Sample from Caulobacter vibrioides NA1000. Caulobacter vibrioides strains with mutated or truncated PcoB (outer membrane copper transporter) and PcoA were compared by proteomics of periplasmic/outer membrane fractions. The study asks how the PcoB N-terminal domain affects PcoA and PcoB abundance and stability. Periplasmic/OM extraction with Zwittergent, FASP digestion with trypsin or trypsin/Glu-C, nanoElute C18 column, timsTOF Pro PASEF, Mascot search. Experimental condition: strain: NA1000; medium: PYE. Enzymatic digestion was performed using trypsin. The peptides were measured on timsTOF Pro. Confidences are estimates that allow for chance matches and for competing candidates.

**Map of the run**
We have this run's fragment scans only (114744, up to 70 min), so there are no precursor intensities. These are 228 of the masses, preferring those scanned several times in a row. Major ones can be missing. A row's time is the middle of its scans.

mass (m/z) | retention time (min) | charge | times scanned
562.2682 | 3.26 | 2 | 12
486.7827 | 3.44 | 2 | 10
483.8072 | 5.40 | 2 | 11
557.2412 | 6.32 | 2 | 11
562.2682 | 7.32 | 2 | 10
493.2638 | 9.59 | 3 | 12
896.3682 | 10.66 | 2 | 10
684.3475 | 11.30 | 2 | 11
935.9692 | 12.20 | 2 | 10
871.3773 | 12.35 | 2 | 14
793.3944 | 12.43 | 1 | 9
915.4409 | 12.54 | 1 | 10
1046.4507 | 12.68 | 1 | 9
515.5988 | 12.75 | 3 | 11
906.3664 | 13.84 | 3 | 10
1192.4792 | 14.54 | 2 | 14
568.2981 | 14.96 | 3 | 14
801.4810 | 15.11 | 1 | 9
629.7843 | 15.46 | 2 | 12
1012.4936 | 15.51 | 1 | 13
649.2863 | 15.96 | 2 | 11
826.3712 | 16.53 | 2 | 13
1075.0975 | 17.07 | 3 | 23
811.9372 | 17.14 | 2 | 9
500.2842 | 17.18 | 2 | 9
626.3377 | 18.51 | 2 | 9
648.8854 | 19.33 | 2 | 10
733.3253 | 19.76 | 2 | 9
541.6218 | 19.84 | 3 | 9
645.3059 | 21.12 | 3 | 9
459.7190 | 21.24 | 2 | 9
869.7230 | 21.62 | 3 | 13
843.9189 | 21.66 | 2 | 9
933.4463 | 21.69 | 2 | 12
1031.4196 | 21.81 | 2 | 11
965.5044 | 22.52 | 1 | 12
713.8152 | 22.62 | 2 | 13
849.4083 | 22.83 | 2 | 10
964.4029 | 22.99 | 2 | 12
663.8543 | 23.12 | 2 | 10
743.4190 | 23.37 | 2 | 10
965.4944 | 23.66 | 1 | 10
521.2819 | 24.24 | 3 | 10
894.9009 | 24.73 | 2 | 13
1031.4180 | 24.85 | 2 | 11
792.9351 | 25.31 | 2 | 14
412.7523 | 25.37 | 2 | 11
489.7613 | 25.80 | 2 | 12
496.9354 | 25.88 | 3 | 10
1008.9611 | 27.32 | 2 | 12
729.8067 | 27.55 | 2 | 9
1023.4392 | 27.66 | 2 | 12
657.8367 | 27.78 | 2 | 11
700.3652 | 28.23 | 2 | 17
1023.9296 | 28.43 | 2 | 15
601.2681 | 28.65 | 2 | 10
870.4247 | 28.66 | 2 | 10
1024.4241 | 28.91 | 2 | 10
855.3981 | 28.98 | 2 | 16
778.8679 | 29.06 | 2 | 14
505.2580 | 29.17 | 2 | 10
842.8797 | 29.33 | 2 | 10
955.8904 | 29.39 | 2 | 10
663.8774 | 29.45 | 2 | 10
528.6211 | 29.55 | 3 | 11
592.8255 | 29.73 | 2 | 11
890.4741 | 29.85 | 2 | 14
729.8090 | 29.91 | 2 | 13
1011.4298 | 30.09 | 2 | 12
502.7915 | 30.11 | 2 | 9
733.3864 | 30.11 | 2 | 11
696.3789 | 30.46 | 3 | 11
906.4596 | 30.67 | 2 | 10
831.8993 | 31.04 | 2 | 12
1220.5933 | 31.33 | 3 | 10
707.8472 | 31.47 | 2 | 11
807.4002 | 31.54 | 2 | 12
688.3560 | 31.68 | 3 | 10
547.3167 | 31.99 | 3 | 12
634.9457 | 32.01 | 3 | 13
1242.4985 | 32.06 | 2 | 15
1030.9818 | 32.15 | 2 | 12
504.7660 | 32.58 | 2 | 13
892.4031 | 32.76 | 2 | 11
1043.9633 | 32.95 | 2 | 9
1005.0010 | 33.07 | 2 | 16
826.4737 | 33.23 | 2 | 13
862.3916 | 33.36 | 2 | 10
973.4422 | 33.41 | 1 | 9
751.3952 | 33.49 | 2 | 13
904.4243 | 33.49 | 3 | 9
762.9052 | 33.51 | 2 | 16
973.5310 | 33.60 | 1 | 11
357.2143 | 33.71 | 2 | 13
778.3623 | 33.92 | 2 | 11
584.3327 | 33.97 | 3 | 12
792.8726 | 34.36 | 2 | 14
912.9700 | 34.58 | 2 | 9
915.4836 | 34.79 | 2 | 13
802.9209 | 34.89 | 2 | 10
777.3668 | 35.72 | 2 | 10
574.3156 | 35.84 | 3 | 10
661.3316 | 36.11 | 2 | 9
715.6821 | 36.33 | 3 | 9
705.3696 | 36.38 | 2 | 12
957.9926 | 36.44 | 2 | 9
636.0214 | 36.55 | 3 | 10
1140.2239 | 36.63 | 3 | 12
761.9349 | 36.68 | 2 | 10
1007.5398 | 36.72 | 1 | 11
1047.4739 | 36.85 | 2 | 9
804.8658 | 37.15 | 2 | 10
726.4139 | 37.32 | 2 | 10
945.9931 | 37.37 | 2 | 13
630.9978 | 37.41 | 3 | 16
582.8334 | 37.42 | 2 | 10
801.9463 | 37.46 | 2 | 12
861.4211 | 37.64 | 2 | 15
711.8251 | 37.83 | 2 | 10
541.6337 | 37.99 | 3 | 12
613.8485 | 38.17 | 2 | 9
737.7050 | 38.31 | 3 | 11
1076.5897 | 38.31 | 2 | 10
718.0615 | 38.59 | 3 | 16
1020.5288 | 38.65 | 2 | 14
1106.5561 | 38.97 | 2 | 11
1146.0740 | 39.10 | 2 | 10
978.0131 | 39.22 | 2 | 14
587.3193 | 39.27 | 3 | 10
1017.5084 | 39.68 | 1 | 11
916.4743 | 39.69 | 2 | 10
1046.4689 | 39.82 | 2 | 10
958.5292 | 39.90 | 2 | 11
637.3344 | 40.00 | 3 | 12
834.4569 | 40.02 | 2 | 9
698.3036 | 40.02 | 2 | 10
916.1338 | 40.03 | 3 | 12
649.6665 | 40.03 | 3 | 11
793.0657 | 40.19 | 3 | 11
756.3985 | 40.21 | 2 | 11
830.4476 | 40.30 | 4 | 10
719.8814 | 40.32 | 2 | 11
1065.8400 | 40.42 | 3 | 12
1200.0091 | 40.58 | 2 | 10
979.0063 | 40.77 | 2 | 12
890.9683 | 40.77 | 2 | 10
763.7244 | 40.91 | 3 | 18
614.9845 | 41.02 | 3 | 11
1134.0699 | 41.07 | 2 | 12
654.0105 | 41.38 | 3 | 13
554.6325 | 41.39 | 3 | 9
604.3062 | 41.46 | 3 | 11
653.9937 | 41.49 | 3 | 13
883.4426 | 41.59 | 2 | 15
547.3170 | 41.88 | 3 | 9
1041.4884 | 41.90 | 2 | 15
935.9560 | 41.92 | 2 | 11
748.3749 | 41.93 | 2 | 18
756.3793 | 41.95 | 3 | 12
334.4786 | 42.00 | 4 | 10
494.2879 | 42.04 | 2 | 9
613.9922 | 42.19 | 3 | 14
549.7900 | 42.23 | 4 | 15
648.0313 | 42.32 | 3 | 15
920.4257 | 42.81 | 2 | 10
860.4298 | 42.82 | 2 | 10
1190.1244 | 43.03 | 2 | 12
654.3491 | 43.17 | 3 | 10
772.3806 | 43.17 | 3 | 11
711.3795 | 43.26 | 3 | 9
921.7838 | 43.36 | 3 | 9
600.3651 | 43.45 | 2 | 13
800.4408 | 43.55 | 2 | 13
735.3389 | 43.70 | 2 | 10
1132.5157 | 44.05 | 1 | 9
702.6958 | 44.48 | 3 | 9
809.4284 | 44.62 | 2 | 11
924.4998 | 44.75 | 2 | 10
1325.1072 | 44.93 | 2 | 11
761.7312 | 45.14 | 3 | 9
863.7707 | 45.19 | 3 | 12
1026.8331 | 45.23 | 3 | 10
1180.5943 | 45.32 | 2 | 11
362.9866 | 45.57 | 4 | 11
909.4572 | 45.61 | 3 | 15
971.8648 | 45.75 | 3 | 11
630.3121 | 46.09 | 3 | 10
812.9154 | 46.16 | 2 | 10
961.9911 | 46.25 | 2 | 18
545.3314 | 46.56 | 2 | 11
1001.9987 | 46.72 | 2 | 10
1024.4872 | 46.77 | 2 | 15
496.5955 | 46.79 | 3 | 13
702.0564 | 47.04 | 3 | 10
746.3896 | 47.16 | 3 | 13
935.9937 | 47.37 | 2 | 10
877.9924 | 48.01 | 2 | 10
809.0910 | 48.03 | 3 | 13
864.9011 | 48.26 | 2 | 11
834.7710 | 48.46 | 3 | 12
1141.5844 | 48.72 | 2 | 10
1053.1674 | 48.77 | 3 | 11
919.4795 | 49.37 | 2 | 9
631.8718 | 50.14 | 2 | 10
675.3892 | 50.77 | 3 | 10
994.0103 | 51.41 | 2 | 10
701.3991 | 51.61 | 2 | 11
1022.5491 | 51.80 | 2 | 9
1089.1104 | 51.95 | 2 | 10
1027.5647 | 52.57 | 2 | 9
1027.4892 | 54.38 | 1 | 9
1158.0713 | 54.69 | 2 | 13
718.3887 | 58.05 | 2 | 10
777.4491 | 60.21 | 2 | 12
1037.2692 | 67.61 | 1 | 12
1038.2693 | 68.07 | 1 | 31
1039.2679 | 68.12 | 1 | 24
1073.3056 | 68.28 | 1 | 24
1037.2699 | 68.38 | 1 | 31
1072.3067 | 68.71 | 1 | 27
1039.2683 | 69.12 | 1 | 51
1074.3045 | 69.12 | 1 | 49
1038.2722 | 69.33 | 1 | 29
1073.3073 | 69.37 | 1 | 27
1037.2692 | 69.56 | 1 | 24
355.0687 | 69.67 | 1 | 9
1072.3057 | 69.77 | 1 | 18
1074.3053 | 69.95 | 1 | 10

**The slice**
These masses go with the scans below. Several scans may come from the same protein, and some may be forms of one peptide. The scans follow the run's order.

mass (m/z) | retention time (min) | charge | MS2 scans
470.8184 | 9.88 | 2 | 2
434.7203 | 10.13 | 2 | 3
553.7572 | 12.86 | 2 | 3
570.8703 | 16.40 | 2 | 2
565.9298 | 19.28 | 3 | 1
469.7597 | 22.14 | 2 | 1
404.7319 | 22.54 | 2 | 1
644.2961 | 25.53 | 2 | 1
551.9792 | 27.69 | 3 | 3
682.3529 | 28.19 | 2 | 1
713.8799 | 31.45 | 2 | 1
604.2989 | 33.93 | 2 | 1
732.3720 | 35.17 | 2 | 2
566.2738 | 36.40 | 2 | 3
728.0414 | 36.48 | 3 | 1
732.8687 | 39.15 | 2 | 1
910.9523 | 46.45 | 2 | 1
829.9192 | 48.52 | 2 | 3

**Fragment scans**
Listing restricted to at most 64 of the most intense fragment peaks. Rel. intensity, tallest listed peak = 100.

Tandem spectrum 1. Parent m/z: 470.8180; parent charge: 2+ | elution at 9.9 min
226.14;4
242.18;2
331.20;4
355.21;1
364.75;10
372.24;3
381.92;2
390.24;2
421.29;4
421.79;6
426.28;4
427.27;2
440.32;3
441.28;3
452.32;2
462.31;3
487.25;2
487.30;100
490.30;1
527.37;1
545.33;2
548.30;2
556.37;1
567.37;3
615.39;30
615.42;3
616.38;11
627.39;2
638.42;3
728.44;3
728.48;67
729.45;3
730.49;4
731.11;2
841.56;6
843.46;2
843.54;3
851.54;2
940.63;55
Assigned peaks: y3 = 390.24, y4 = 487.30, y5 = 615.39, y6 = 728.48, y6^2+ = 364.75, y7 = 841.56, y7^2+ = 421.29, b6 = 638.42, y3-H2O = 372.24, prec-NH3^2+ = 462.31, prec = 940.63, int. LK = 242.18, int. ILKP = 452.32
Peptide call: VILKPSKR
Certainty: almost certain, 99%

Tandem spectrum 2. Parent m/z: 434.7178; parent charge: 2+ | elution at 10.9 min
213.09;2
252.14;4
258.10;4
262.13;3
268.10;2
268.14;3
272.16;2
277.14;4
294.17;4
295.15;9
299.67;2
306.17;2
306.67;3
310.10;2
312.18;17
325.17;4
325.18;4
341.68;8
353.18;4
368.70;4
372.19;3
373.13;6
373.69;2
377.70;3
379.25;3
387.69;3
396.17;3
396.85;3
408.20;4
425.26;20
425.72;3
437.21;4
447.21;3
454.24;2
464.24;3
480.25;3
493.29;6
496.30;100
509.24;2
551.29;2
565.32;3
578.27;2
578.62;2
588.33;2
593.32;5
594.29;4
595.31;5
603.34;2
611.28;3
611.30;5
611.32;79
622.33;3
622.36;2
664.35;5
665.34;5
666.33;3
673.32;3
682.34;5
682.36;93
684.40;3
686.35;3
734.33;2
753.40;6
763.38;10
Assigned peaks: y2 = 312.18, y3 = 425.26, y4 = 496.30, y5 = 611.32, y5^2+ = 306.17, y6 = 682.36, y6^2+ = 341.68, y7 = 753.40, b4 = 373.13, y2-H2O = 294.17, y2-NH3 = 295.15, y5-H2O = 593.32, y5-NH3 = 594.29, y6-H2O = 664.35, y6-NH3 = 665.34, int. DAIH = 437.21
Peptide call: DAADAIHR
Certainty: almost certain, 99%

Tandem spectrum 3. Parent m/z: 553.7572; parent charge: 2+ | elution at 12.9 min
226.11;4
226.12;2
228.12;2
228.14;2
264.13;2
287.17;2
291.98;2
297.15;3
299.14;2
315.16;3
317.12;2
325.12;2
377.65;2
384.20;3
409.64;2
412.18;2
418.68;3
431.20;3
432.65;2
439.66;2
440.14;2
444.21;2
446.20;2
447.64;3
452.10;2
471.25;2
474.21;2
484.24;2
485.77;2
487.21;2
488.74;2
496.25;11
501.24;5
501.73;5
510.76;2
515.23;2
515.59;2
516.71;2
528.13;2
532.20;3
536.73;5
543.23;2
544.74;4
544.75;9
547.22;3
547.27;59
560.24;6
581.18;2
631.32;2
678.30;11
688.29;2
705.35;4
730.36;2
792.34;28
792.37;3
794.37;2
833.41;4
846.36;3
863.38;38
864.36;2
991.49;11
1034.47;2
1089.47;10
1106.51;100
Assigned peaks: y5 = 547.27, y6 = 678.30, y7 = 792.34, y8 = 863.38, y9 = 991.49, y9^2+ = 496.25, b3 = 315.16, b5 = 560.24, y8-NH3 = 846.36, b2-H2O = 226.12, b4-NH3 = 412.18, b5-NH3 = 543.23, a3 = 287.17, prec-H2O^2+ = 544.75, prec = 1106.51, int. ANM = 317.12
Peptide call: DKANMPGSMR
Certainty: almost certain, 99%

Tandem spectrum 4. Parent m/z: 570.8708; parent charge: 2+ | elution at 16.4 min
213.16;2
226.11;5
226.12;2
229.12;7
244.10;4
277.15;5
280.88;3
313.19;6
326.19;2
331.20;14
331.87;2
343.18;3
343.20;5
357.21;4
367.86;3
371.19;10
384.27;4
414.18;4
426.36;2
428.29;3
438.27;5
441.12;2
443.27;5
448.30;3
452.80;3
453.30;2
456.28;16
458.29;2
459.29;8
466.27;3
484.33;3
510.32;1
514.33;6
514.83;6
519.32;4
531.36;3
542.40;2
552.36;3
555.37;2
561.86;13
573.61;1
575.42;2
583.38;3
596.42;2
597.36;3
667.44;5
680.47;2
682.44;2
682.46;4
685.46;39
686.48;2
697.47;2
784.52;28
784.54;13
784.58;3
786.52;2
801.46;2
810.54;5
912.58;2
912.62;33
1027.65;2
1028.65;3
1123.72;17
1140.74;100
Assigned peaks: y3 = 331.20, y4 = 459.29, y6 = 685.46, y7 = 784.54, y8 = 912.62, y9 = 1027.65, y9^2+ = 514.33, b2 = 229.12, b3 = 357.21, b4 = 456.28, b6 = 682.44, b7 = 810.54, y3-H2O = 313.19, y6-H2O = 667.44, y8-NH3^2+ = 448.30, b4-H2O = 438.27, prec-H2O^2+ = 561.86, int. DKV = 343.20, y9^2+ isotope = 514.83
Peptide call: IDKVILKPSK
Certainty: almost certain, 99%

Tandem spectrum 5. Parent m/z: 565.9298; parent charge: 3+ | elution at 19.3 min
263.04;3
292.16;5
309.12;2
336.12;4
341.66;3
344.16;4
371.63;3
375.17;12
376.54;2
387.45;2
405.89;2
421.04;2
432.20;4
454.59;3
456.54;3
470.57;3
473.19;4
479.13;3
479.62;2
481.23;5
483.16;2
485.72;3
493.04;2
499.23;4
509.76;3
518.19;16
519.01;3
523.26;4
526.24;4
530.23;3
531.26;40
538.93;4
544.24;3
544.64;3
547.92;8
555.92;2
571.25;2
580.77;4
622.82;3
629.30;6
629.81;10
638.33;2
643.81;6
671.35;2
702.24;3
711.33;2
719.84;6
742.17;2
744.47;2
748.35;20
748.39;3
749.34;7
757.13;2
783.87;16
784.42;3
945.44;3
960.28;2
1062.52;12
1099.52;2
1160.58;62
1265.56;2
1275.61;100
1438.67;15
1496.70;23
Assigned peaks: y4^2+ = 292.16, y8^2+ = 531.26, y9 = 1160.58, y10 = 1275.61, y11 = 1438.67, y11^2+ = 719.84, y12^2+ = 748.35, y13^2+ = 783.87, y10-H2O^2+ = 629.30, y11-NH3^2+ = 711.33, b5-H2O = 518.19
Peptide call: EAGYDVTVYDRHDR
Certainty: almost certain, 99%

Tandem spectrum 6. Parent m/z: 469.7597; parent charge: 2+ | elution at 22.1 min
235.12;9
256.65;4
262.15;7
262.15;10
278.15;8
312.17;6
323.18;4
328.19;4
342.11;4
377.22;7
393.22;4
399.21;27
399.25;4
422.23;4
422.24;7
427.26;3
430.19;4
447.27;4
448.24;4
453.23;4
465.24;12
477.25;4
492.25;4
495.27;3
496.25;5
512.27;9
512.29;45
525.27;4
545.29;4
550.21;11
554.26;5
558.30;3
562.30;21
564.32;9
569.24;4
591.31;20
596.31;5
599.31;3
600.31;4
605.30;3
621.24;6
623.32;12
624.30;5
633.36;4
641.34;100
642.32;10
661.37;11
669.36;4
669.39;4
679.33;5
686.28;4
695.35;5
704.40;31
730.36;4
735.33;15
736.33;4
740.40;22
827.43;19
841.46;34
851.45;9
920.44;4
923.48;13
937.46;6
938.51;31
Assigned peaks: y2 = 278.15, y3 = 377.22, y4 = 492.25, y5 = 591.31, y6 = 704.40, y7 = 841.46, b2 = 235.12, b4 = 447.27, b5 = 562.30, b6 = 661.37, prec = 938.51, int. IVDV = 427.26, int. HIVD = 465.24
Peptide call: PHIVDVMK
Certainty: almost certain, 99%

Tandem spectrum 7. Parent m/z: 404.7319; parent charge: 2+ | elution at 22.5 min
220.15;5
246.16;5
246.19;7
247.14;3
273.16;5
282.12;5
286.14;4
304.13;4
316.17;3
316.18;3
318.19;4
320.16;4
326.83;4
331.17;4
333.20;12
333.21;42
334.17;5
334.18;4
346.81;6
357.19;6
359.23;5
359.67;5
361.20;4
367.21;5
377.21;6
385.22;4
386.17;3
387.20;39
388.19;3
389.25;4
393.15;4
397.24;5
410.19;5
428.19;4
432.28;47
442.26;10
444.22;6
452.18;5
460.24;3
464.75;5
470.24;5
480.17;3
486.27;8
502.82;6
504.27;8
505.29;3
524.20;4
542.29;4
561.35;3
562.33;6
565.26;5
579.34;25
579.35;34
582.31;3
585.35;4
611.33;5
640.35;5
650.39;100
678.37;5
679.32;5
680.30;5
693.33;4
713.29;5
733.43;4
Assigned peaks: y3 = 333.21, y4 = 432.28, y5 = 579.35, y6 = 650.39, y3-NH3 = 316.18, y5-H2O = 561.35, y5-NH3 = 562.33, y7-H2O = 733.43, y7-H2O^2+ = 367.21, int. FV = 247.14, int. FVS-H2O = 316.17, int. TAF = 320.16, int. FVS = 334.18
Peptide call: GTAFVSVK
Certainty: highly likely, 95%

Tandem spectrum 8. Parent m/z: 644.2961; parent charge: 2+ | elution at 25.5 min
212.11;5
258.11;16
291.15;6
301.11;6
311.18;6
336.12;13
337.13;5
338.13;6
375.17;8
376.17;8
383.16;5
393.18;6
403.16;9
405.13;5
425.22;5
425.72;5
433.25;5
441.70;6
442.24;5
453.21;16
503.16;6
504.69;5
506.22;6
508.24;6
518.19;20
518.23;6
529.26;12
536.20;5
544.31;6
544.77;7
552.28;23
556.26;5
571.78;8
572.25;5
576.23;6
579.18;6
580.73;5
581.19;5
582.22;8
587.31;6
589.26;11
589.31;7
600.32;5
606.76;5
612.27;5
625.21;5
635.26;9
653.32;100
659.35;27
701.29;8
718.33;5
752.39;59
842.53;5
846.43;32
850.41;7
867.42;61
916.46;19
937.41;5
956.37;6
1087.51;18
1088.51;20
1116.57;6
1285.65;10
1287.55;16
Assigned peaks: y3 = 453.21, y4 = 552.28, y5 = 653.32, y6 = 752.39, y7 = 867.42, y9 = 1087.51, b3 = 258.11, b5 = 536.20, b6 = 635.26, b4-H2O = 403.16, b5-H2O = 518.19, int. GYD = 336.12
Peptide call: EAGYDVTVYDR
Certainty: almost certain, 99%

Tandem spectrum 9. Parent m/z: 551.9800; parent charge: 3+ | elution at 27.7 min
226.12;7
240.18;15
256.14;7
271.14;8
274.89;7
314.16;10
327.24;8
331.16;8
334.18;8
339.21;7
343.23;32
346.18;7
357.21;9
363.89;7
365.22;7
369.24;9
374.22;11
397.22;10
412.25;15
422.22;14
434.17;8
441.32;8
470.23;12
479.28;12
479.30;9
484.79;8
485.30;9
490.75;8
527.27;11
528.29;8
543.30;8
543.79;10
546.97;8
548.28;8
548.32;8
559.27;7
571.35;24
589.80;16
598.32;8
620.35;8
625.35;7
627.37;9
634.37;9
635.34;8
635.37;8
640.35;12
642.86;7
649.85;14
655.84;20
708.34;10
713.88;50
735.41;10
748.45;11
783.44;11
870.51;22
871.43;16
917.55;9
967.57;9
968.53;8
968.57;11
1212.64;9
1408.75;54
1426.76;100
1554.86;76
Assigned peaks: y3 = 343.23, y5 = 571.35, y7 = 870.51, y8 = 967.57, y9^2+ = 548.32, y12 = 1426.76, y12^2+ = 713.88, y13 = 1554.86, b3 = 357.21, b5 = 559.27, b12 = 1408.75, y11-H2O^2+ = 640.35, b3-H2O = 339.21, b5-H2O^2+ = 271.14, int. SDK = 331.16
Peptide call: VKESDKPWIVEPVK
Certainty: almost certain, 99%

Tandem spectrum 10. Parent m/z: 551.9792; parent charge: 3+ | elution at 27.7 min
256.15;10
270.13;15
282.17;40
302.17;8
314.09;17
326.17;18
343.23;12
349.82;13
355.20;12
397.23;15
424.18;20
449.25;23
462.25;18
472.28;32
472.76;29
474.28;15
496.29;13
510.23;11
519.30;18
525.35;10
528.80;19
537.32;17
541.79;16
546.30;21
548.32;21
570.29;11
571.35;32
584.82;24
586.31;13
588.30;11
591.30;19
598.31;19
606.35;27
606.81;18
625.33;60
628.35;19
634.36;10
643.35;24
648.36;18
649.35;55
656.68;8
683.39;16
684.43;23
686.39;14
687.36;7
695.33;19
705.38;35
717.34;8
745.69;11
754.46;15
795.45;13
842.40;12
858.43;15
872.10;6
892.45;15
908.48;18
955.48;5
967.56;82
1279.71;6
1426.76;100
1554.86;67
Same precursor as scan 9 and at about the same time. The peaks in common include scan 9's y3, y5, y8, y9^2+, y12 and y13.
Assigned peaks: y3 = 343.23, y4 = 472.28, y5 = 571.35, y6 = 684.43, y8 = 967.56, y9^2+ = 548.32, y11^2+ = 649.35, y12 = 1426.76, y13 = 1554.86, b6 = 687.36, y11-H2O = 1279.71, prec-NH3^3+ = 546.30, int. VEP = 326.17, int. PWI = 397.23, int. PWIV = 496.29
Peptide call: VKESDKPWIVEPVK
Certainty: almost certain, 99%

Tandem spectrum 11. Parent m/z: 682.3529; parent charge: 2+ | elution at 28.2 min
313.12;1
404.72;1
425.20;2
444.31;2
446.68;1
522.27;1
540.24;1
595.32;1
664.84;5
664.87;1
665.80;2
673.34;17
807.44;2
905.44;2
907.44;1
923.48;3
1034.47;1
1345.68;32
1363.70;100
Assigned peaks: y3 = 444.31, y6 = 807.44, y7-NH3 = 905.44, b4-NH3 = 425.20, b5-NH3 = 540.24, prec-H2O^2+ = 673.34, prec = 1363.70
Peptide call: QALEDSFEIRR
Certainty: about even, 60%

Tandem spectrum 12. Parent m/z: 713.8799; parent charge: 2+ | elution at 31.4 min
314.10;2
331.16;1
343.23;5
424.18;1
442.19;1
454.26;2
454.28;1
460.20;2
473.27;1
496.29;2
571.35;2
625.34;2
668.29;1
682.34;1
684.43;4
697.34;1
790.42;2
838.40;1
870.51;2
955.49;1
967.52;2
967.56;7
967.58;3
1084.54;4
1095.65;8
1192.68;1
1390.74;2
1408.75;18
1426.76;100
Relative to scan 10, the neutral mass is about 227.17 Da lighter. Shared peaks include scan 10's y3, y5, y6 and y8. Moved by the same mass: that scan's b6 to 460.20 (b4 here).
Assigned peaks: y3 = 343.23, y5 = 571.35, y6 = 684.43, y7 = 870.51, y8 = 967.56, y9 = 1095.65, b4 = 460.20, b8 = 955.49, b9 = 1084.54, y4-H2O = 454.26, y10-H2O = 1192.68, b3-H2O = 314.10, b4-H2O = 442.19, b7-H2O = 838.40, prec = 1426.76, int. SDK = 331.16, int. PWIV = 496.29
Peptide call: ESDKPWIVEPVK
Certainty: almost certain, 99%

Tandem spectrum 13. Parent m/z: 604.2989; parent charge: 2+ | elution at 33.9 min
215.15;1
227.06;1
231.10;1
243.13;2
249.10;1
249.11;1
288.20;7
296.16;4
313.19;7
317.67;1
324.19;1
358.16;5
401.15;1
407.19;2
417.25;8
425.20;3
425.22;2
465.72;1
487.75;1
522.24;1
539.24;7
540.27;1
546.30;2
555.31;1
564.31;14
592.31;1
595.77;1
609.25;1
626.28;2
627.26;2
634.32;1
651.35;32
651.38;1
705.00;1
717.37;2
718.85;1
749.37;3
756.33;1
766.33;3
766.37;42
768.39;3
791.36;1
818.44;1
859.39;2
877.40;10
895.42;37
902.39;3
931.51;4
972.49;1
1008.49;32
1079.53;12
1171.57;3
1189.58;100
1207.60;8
Assigned peaks: y2 = 288.20, y3 = 417.25, y4 = 564.31, y5 = 651.35, y6 = 766.37, y7 = 895.42, y8 = 1008.49, y9 = 1079.53, y9^2+ = 540.27, b3 = 313.19, b7 = 791.36, y4-H2O = 546.30, y5-NH3 = 634.32, y7-H2O = 877.40, b3-NH3 = 296.16, b4-NH3 = 425.20, b5-H2O = 539.24, b6-H2O = 626.28, b6-NH3 = 627.26, b8-H2O = 902.39, int. LE = 243.13, int. LED = 358.16
Peptide call: QALEDSFEIR
Certainty: almost certain, 99%

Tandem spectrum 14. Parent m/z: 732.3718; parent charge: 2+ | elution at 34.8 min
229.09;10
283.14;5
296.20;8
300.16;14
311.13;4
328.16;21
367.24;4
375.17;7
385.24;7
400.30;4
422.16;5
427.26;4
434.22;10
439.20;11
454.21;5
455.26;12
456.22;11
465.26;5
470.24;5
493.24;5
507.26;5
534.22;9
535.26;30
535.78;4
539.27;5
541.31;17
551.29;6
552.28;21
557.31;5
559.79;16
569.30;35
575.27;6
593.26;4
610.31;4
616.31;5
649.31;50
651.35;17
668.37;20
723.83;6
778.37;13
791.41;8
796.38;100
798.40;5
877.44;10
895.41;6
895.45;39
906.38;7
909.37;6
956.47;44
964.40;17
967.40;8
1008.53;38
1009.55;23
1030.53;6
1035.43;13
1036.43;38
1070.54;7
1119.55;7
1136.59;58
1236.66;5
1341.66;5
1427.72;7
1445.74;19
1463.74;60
Assigned peaks: y4 = 434.22, y6 = 649.31, y7 = 796.38, y8 = 895.45, y9 = 1008.53, y10 = 1136.59, b3 = 229.09, b4 = 328.16, b5 = 456.22, b6 = 569.30, b7 = 668.37, b10 = 1030.53, y7-H2O = 778.37, y8-H2O = 877.44, y10-NH3 = 1119.55, y10-H2O^2+ = 559.79, b4-NH3 = 311.13, b5-NH3 = 439.20, b6-H2O = 551.29, b6-NH3 = 552.28, b7-NH3 = 651.35, a4 = 300.16, a6 = 541.31, prec = 1463.74
Peptide call: NGGVQLVFNTTEGK
Certainty: highly likely, 90%

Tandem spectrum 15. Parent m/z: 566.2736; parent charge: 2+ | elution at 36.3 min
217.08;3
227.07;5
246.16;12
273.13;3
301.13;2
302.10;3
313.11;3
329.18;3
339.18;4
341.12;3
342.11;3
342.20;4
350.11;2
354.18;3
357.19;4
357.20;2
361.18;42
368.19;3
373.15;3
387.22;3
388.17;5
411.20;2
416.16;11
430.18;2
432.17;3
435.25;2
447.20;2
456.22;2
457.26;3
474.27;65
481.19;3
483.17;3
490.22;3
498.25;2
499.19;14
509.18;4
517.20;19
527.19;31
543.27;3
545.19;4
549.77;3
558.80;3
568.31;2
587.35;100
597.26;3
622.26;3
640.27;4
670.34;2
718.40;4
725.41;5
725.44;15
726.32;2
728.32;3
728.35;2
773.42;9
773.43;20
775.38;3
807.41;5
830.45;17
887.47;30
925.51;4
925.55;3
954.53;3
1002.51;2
Assigned peaks: y2 = 246.16, y3 = 361.18, y4 = 474.27, y5 = 587.35, y6 = 773.43, y6^2+ = 387.22, y7 = 830.45, y8 = 887.47, y9 = 1002.51, b3 = 302.10, b5 = 545.19, b2-H2O = 227.07, b5-H2O = 527.19, b6-H2O = 640.27, a2 = 217.08, a5 = 517.20, int. LID = 342.20, int. GWL = 357.19, int. DGGW = 416.16
Peptide call: EDGGWLIDAR
Certainty: almost certain, 99%

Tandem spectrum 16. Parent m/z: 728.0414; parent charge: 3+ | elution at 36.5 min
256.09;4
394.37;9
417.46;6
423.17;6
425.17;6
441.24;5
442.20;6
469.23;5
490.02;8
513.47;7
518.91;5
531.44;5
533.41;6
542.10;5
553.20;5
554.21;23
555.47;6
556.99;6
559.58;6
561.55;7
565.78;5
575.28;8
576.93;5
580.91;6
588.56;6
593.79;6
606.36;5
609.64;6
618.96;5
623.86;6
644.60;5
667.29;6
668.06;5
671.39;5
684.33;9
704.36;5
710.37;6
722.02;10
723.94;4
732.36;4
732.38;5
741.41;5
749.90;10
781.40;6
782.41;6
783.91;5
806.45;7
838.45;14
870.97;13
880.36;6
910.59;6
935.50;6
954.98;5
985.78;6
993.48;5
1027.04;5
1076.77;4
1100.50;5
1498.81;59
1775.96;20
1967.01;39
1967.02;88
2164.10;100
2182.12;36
Assigned peaks: y8 = 910.59, y14 = 1498.81, y14^2+ = 749.90, y15^2+ = 806.45, y16^2+ = 870.97, y17^2+ = 935.50, y18 = 1967.02, b4 = 442.20, b6 = 684.33, y14-NH3^2+ = 741.41, b4-NH3 = 425.17, b5-NH3 = 554.21, b6-NH3 = 667.29, prec = 2182.12
Peptide call: QSPEEIPGGDFDRPAQLVVK
Certainty: highly likely, 90%

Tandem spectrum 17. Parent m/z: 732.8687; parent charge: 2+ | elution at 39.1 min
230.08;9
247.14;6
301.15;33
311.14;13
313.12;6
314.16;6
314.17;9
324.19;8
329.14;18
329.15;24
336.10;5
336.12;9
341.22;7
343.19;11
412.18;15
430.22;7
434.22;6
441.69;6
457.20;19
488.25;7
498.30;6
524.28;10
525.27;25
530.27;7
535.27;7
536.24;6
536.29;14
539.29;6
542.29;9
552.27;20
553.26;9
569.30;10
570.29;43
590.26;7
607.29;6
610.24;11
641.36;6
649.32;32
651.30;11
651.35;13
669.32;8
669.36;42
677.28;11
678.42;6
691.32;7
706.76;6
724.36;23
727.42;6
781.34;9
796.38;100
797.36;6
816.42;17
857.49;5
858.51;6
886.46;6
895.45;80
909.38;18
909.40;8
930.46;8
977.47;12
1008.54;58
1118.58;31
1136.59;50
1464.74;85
Against scan 14, this peptide measures about 0.99 Da heavier. Recurring here: scan 14's y4, y6, y7, y8, y9 and y10. Shifted by that mass: scan 14's b4 to 329.15, b5 to 457.20, b6 to 570.29, b7 to 669.36.
Assigned peaks: y4 = 434.22, y5 = 535.27, y6 = 649.32, y7 = 796.38, y8 = 895.45, y9 = 1008.54, y10 = 1136.59, b3 = 230.08, b4 = 329.15, b5 = 457.20, b6 = 570.29, b7 = 669.36, b8 = 816.42, b9 = 930.46, y10-H2O = 1118.58, b4-H2O = 311.14, b6-H2O = 552.27, b6-NH3 = 553.26, b7-H2O = 651.35, a4 = 301.15, a6 = 542.29, prec-NH3^2+ = 724.36, prec = 1464.74
Peptide call: N(deam)GGVQLVFNTTEGK
Certainty: almost certain, 98%

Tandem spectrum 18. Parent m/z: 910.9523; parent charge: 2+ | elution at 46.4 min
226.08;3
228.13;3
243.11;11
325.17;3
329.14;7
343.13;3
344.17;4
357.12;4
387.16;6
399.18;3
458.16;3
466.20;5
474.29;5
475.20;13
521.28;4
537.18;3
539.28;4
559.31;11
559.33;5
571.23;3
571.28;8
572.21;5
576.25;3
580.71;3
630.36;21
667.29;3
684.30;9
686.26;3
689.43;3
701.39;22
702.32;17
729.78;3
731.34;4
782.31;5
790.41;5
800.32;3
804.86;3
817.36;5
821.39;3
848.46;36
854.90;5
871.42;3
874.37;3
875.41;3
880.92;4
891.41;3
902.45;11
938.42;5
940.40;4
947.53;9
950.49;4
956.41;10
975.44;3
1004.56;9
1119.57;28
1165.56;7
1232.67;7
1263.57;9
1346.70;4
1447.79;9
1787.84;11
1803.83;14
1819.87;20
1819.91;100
Assigned peaks: y5 = 559.33, y6 = 630.36, y7 = 701.39, y8 = 848.46, y9 = 947.53, y10 = 1004.56, y11 = 1119.57, y12 = 1232.67, y13 = 1346.70, b2 = 243.11, b4 = 475.20, b6 = 702.32, b7 = 817.36, b8 = 874.37, b2-NH3 = 226.08, b3-NH3 = 357.12, b4-NH3 = 458.16, b5-H2O = 571.23, b5-NH3 = 572.21, b6-H2O = 684.30, b7-NH3 = 800.32, b9-NH3 = 956.41, prec-NH3^2+ = 902.45, int. NL = 228.13
Peptide call: NQMTNLDGVFAAGDIVR
Certainty: almost certain, 99%

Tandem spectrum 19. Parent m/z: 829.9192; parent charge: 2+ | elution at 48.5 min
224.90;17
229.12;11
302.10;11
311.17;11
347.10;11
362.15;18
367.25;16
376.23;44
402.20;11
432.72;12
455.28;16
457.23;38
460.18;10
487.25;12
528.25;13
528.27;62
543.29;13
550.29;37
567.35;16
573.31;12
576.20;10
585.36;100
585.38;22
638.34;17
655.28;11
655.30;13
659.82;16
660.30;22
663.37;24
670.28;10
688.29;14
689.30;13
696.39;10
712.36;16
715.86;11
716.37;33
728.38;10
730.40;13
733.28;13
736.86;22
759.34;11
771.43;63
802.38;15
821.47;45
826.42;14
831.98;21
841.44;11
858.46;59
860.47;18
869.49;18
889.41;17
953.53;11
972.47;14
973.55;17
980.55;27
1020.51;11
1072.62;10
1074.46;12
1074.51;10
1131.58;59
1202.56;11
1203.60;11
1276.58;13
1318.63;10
Assigned peaks: y5 = 585.36, y7 = 771.43, y8 = 858.46, y10 = 1131.58, y13^2+ = 715.86, b2 = 229.12, b4 = 457.23, b5 = 528.27, b6 = 688.29, b10 = 1074.46, y5-H2O = 567.35, y6-H2O = 696.39, y8-NH3 = 841.44, y9-H2O = 953.53, b6-H2O = 670.28, a6 = 660.30, int. DAC(cam) = 347.10, int. LDAC(cam) = 460.18
Peptide call: DLLDAC(cam)LSGEPLDLK
Certainty: almost certain, 99%

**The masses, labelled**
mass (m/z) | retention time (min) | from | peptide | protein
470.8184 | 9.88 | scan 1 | VILKPSKR | Magnesium and cobalt efflux protein corC-like protein (A0A0H3C5Q3)
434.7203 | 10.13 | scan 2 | DAADAIHR | gltD
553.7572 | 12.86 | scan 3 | DKANMPGSMR | gltD
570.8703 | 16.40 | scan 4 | IDKVILKPSK | Magnesium and cobalt efflux protein corC-like protein (A0A0H3C5Q3)
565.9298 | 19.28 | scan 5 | EAGYDVTVYDRHDR | gltD
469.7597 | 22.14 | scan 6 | PHIVDVMK | carB
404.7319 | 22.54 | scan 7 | GTAFVSVK | carB
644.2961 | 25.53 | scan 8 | EAGYDVTVYDR | gltD
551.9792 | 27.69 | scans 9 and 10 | VKESDKPWIVEPVK | carB
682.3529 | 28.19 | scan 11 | QALEDSFEIRR (uncertain) | carB, if the peptide is right
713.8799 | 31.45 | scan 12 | ESDKPWIVEPVK | carB
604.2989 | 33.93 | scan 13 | QALEDSFEIR | carB
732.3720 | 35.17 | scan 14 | NGGVQLVFNTTEGK | carB
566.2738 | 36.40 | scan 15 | EDGGWLIDAR | Magnesium and cobalt efflux protein corC-like protein (A0A0H3C5Q3)
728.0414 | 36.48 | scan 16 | QSPEEIPGGDFDRPAQLVVK | gltD
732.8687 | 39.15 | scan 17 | N(deam)GGVQLVFNTTEGK | carB
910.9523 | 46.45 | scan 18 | NQMTNLDGVFAAGDIVR | gltD
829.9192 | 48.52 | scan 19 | DLLDAC(cam)LSGEPLDLK | Magnesium and cobalt efflux protein corC-like protein (A0A0H3C5Q3)

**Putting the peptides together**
- Scans 1, 4, 15 and 19: 4 peptides of Magnesium and cobalt efflux protein corC-like protein (CCNA_00369, A0A0H3C5Q3). These scans cover residues 268-282, 353-362 and 420-430 of its 437 residues.
- Scans 2, 3, 5, 8, 16 and 18: 6 peptides of Glutamate synthase (NADPH) small chain GltD (gltD, A0A0H3CCY2). These scans cover residues 168-181, 323-332, 379-398, 430-446 and 460-467 of its 481 residues.
- Scans 6, 7, 9, 10, 12, 13, 14 and 17: 6 peptides of Carbamoyl phosphate synthase large chain (carB, Q9A4D6). These scans cover residues 969-988 and 1025-1056 of its 1099 residues. Scan 11 may belong here too.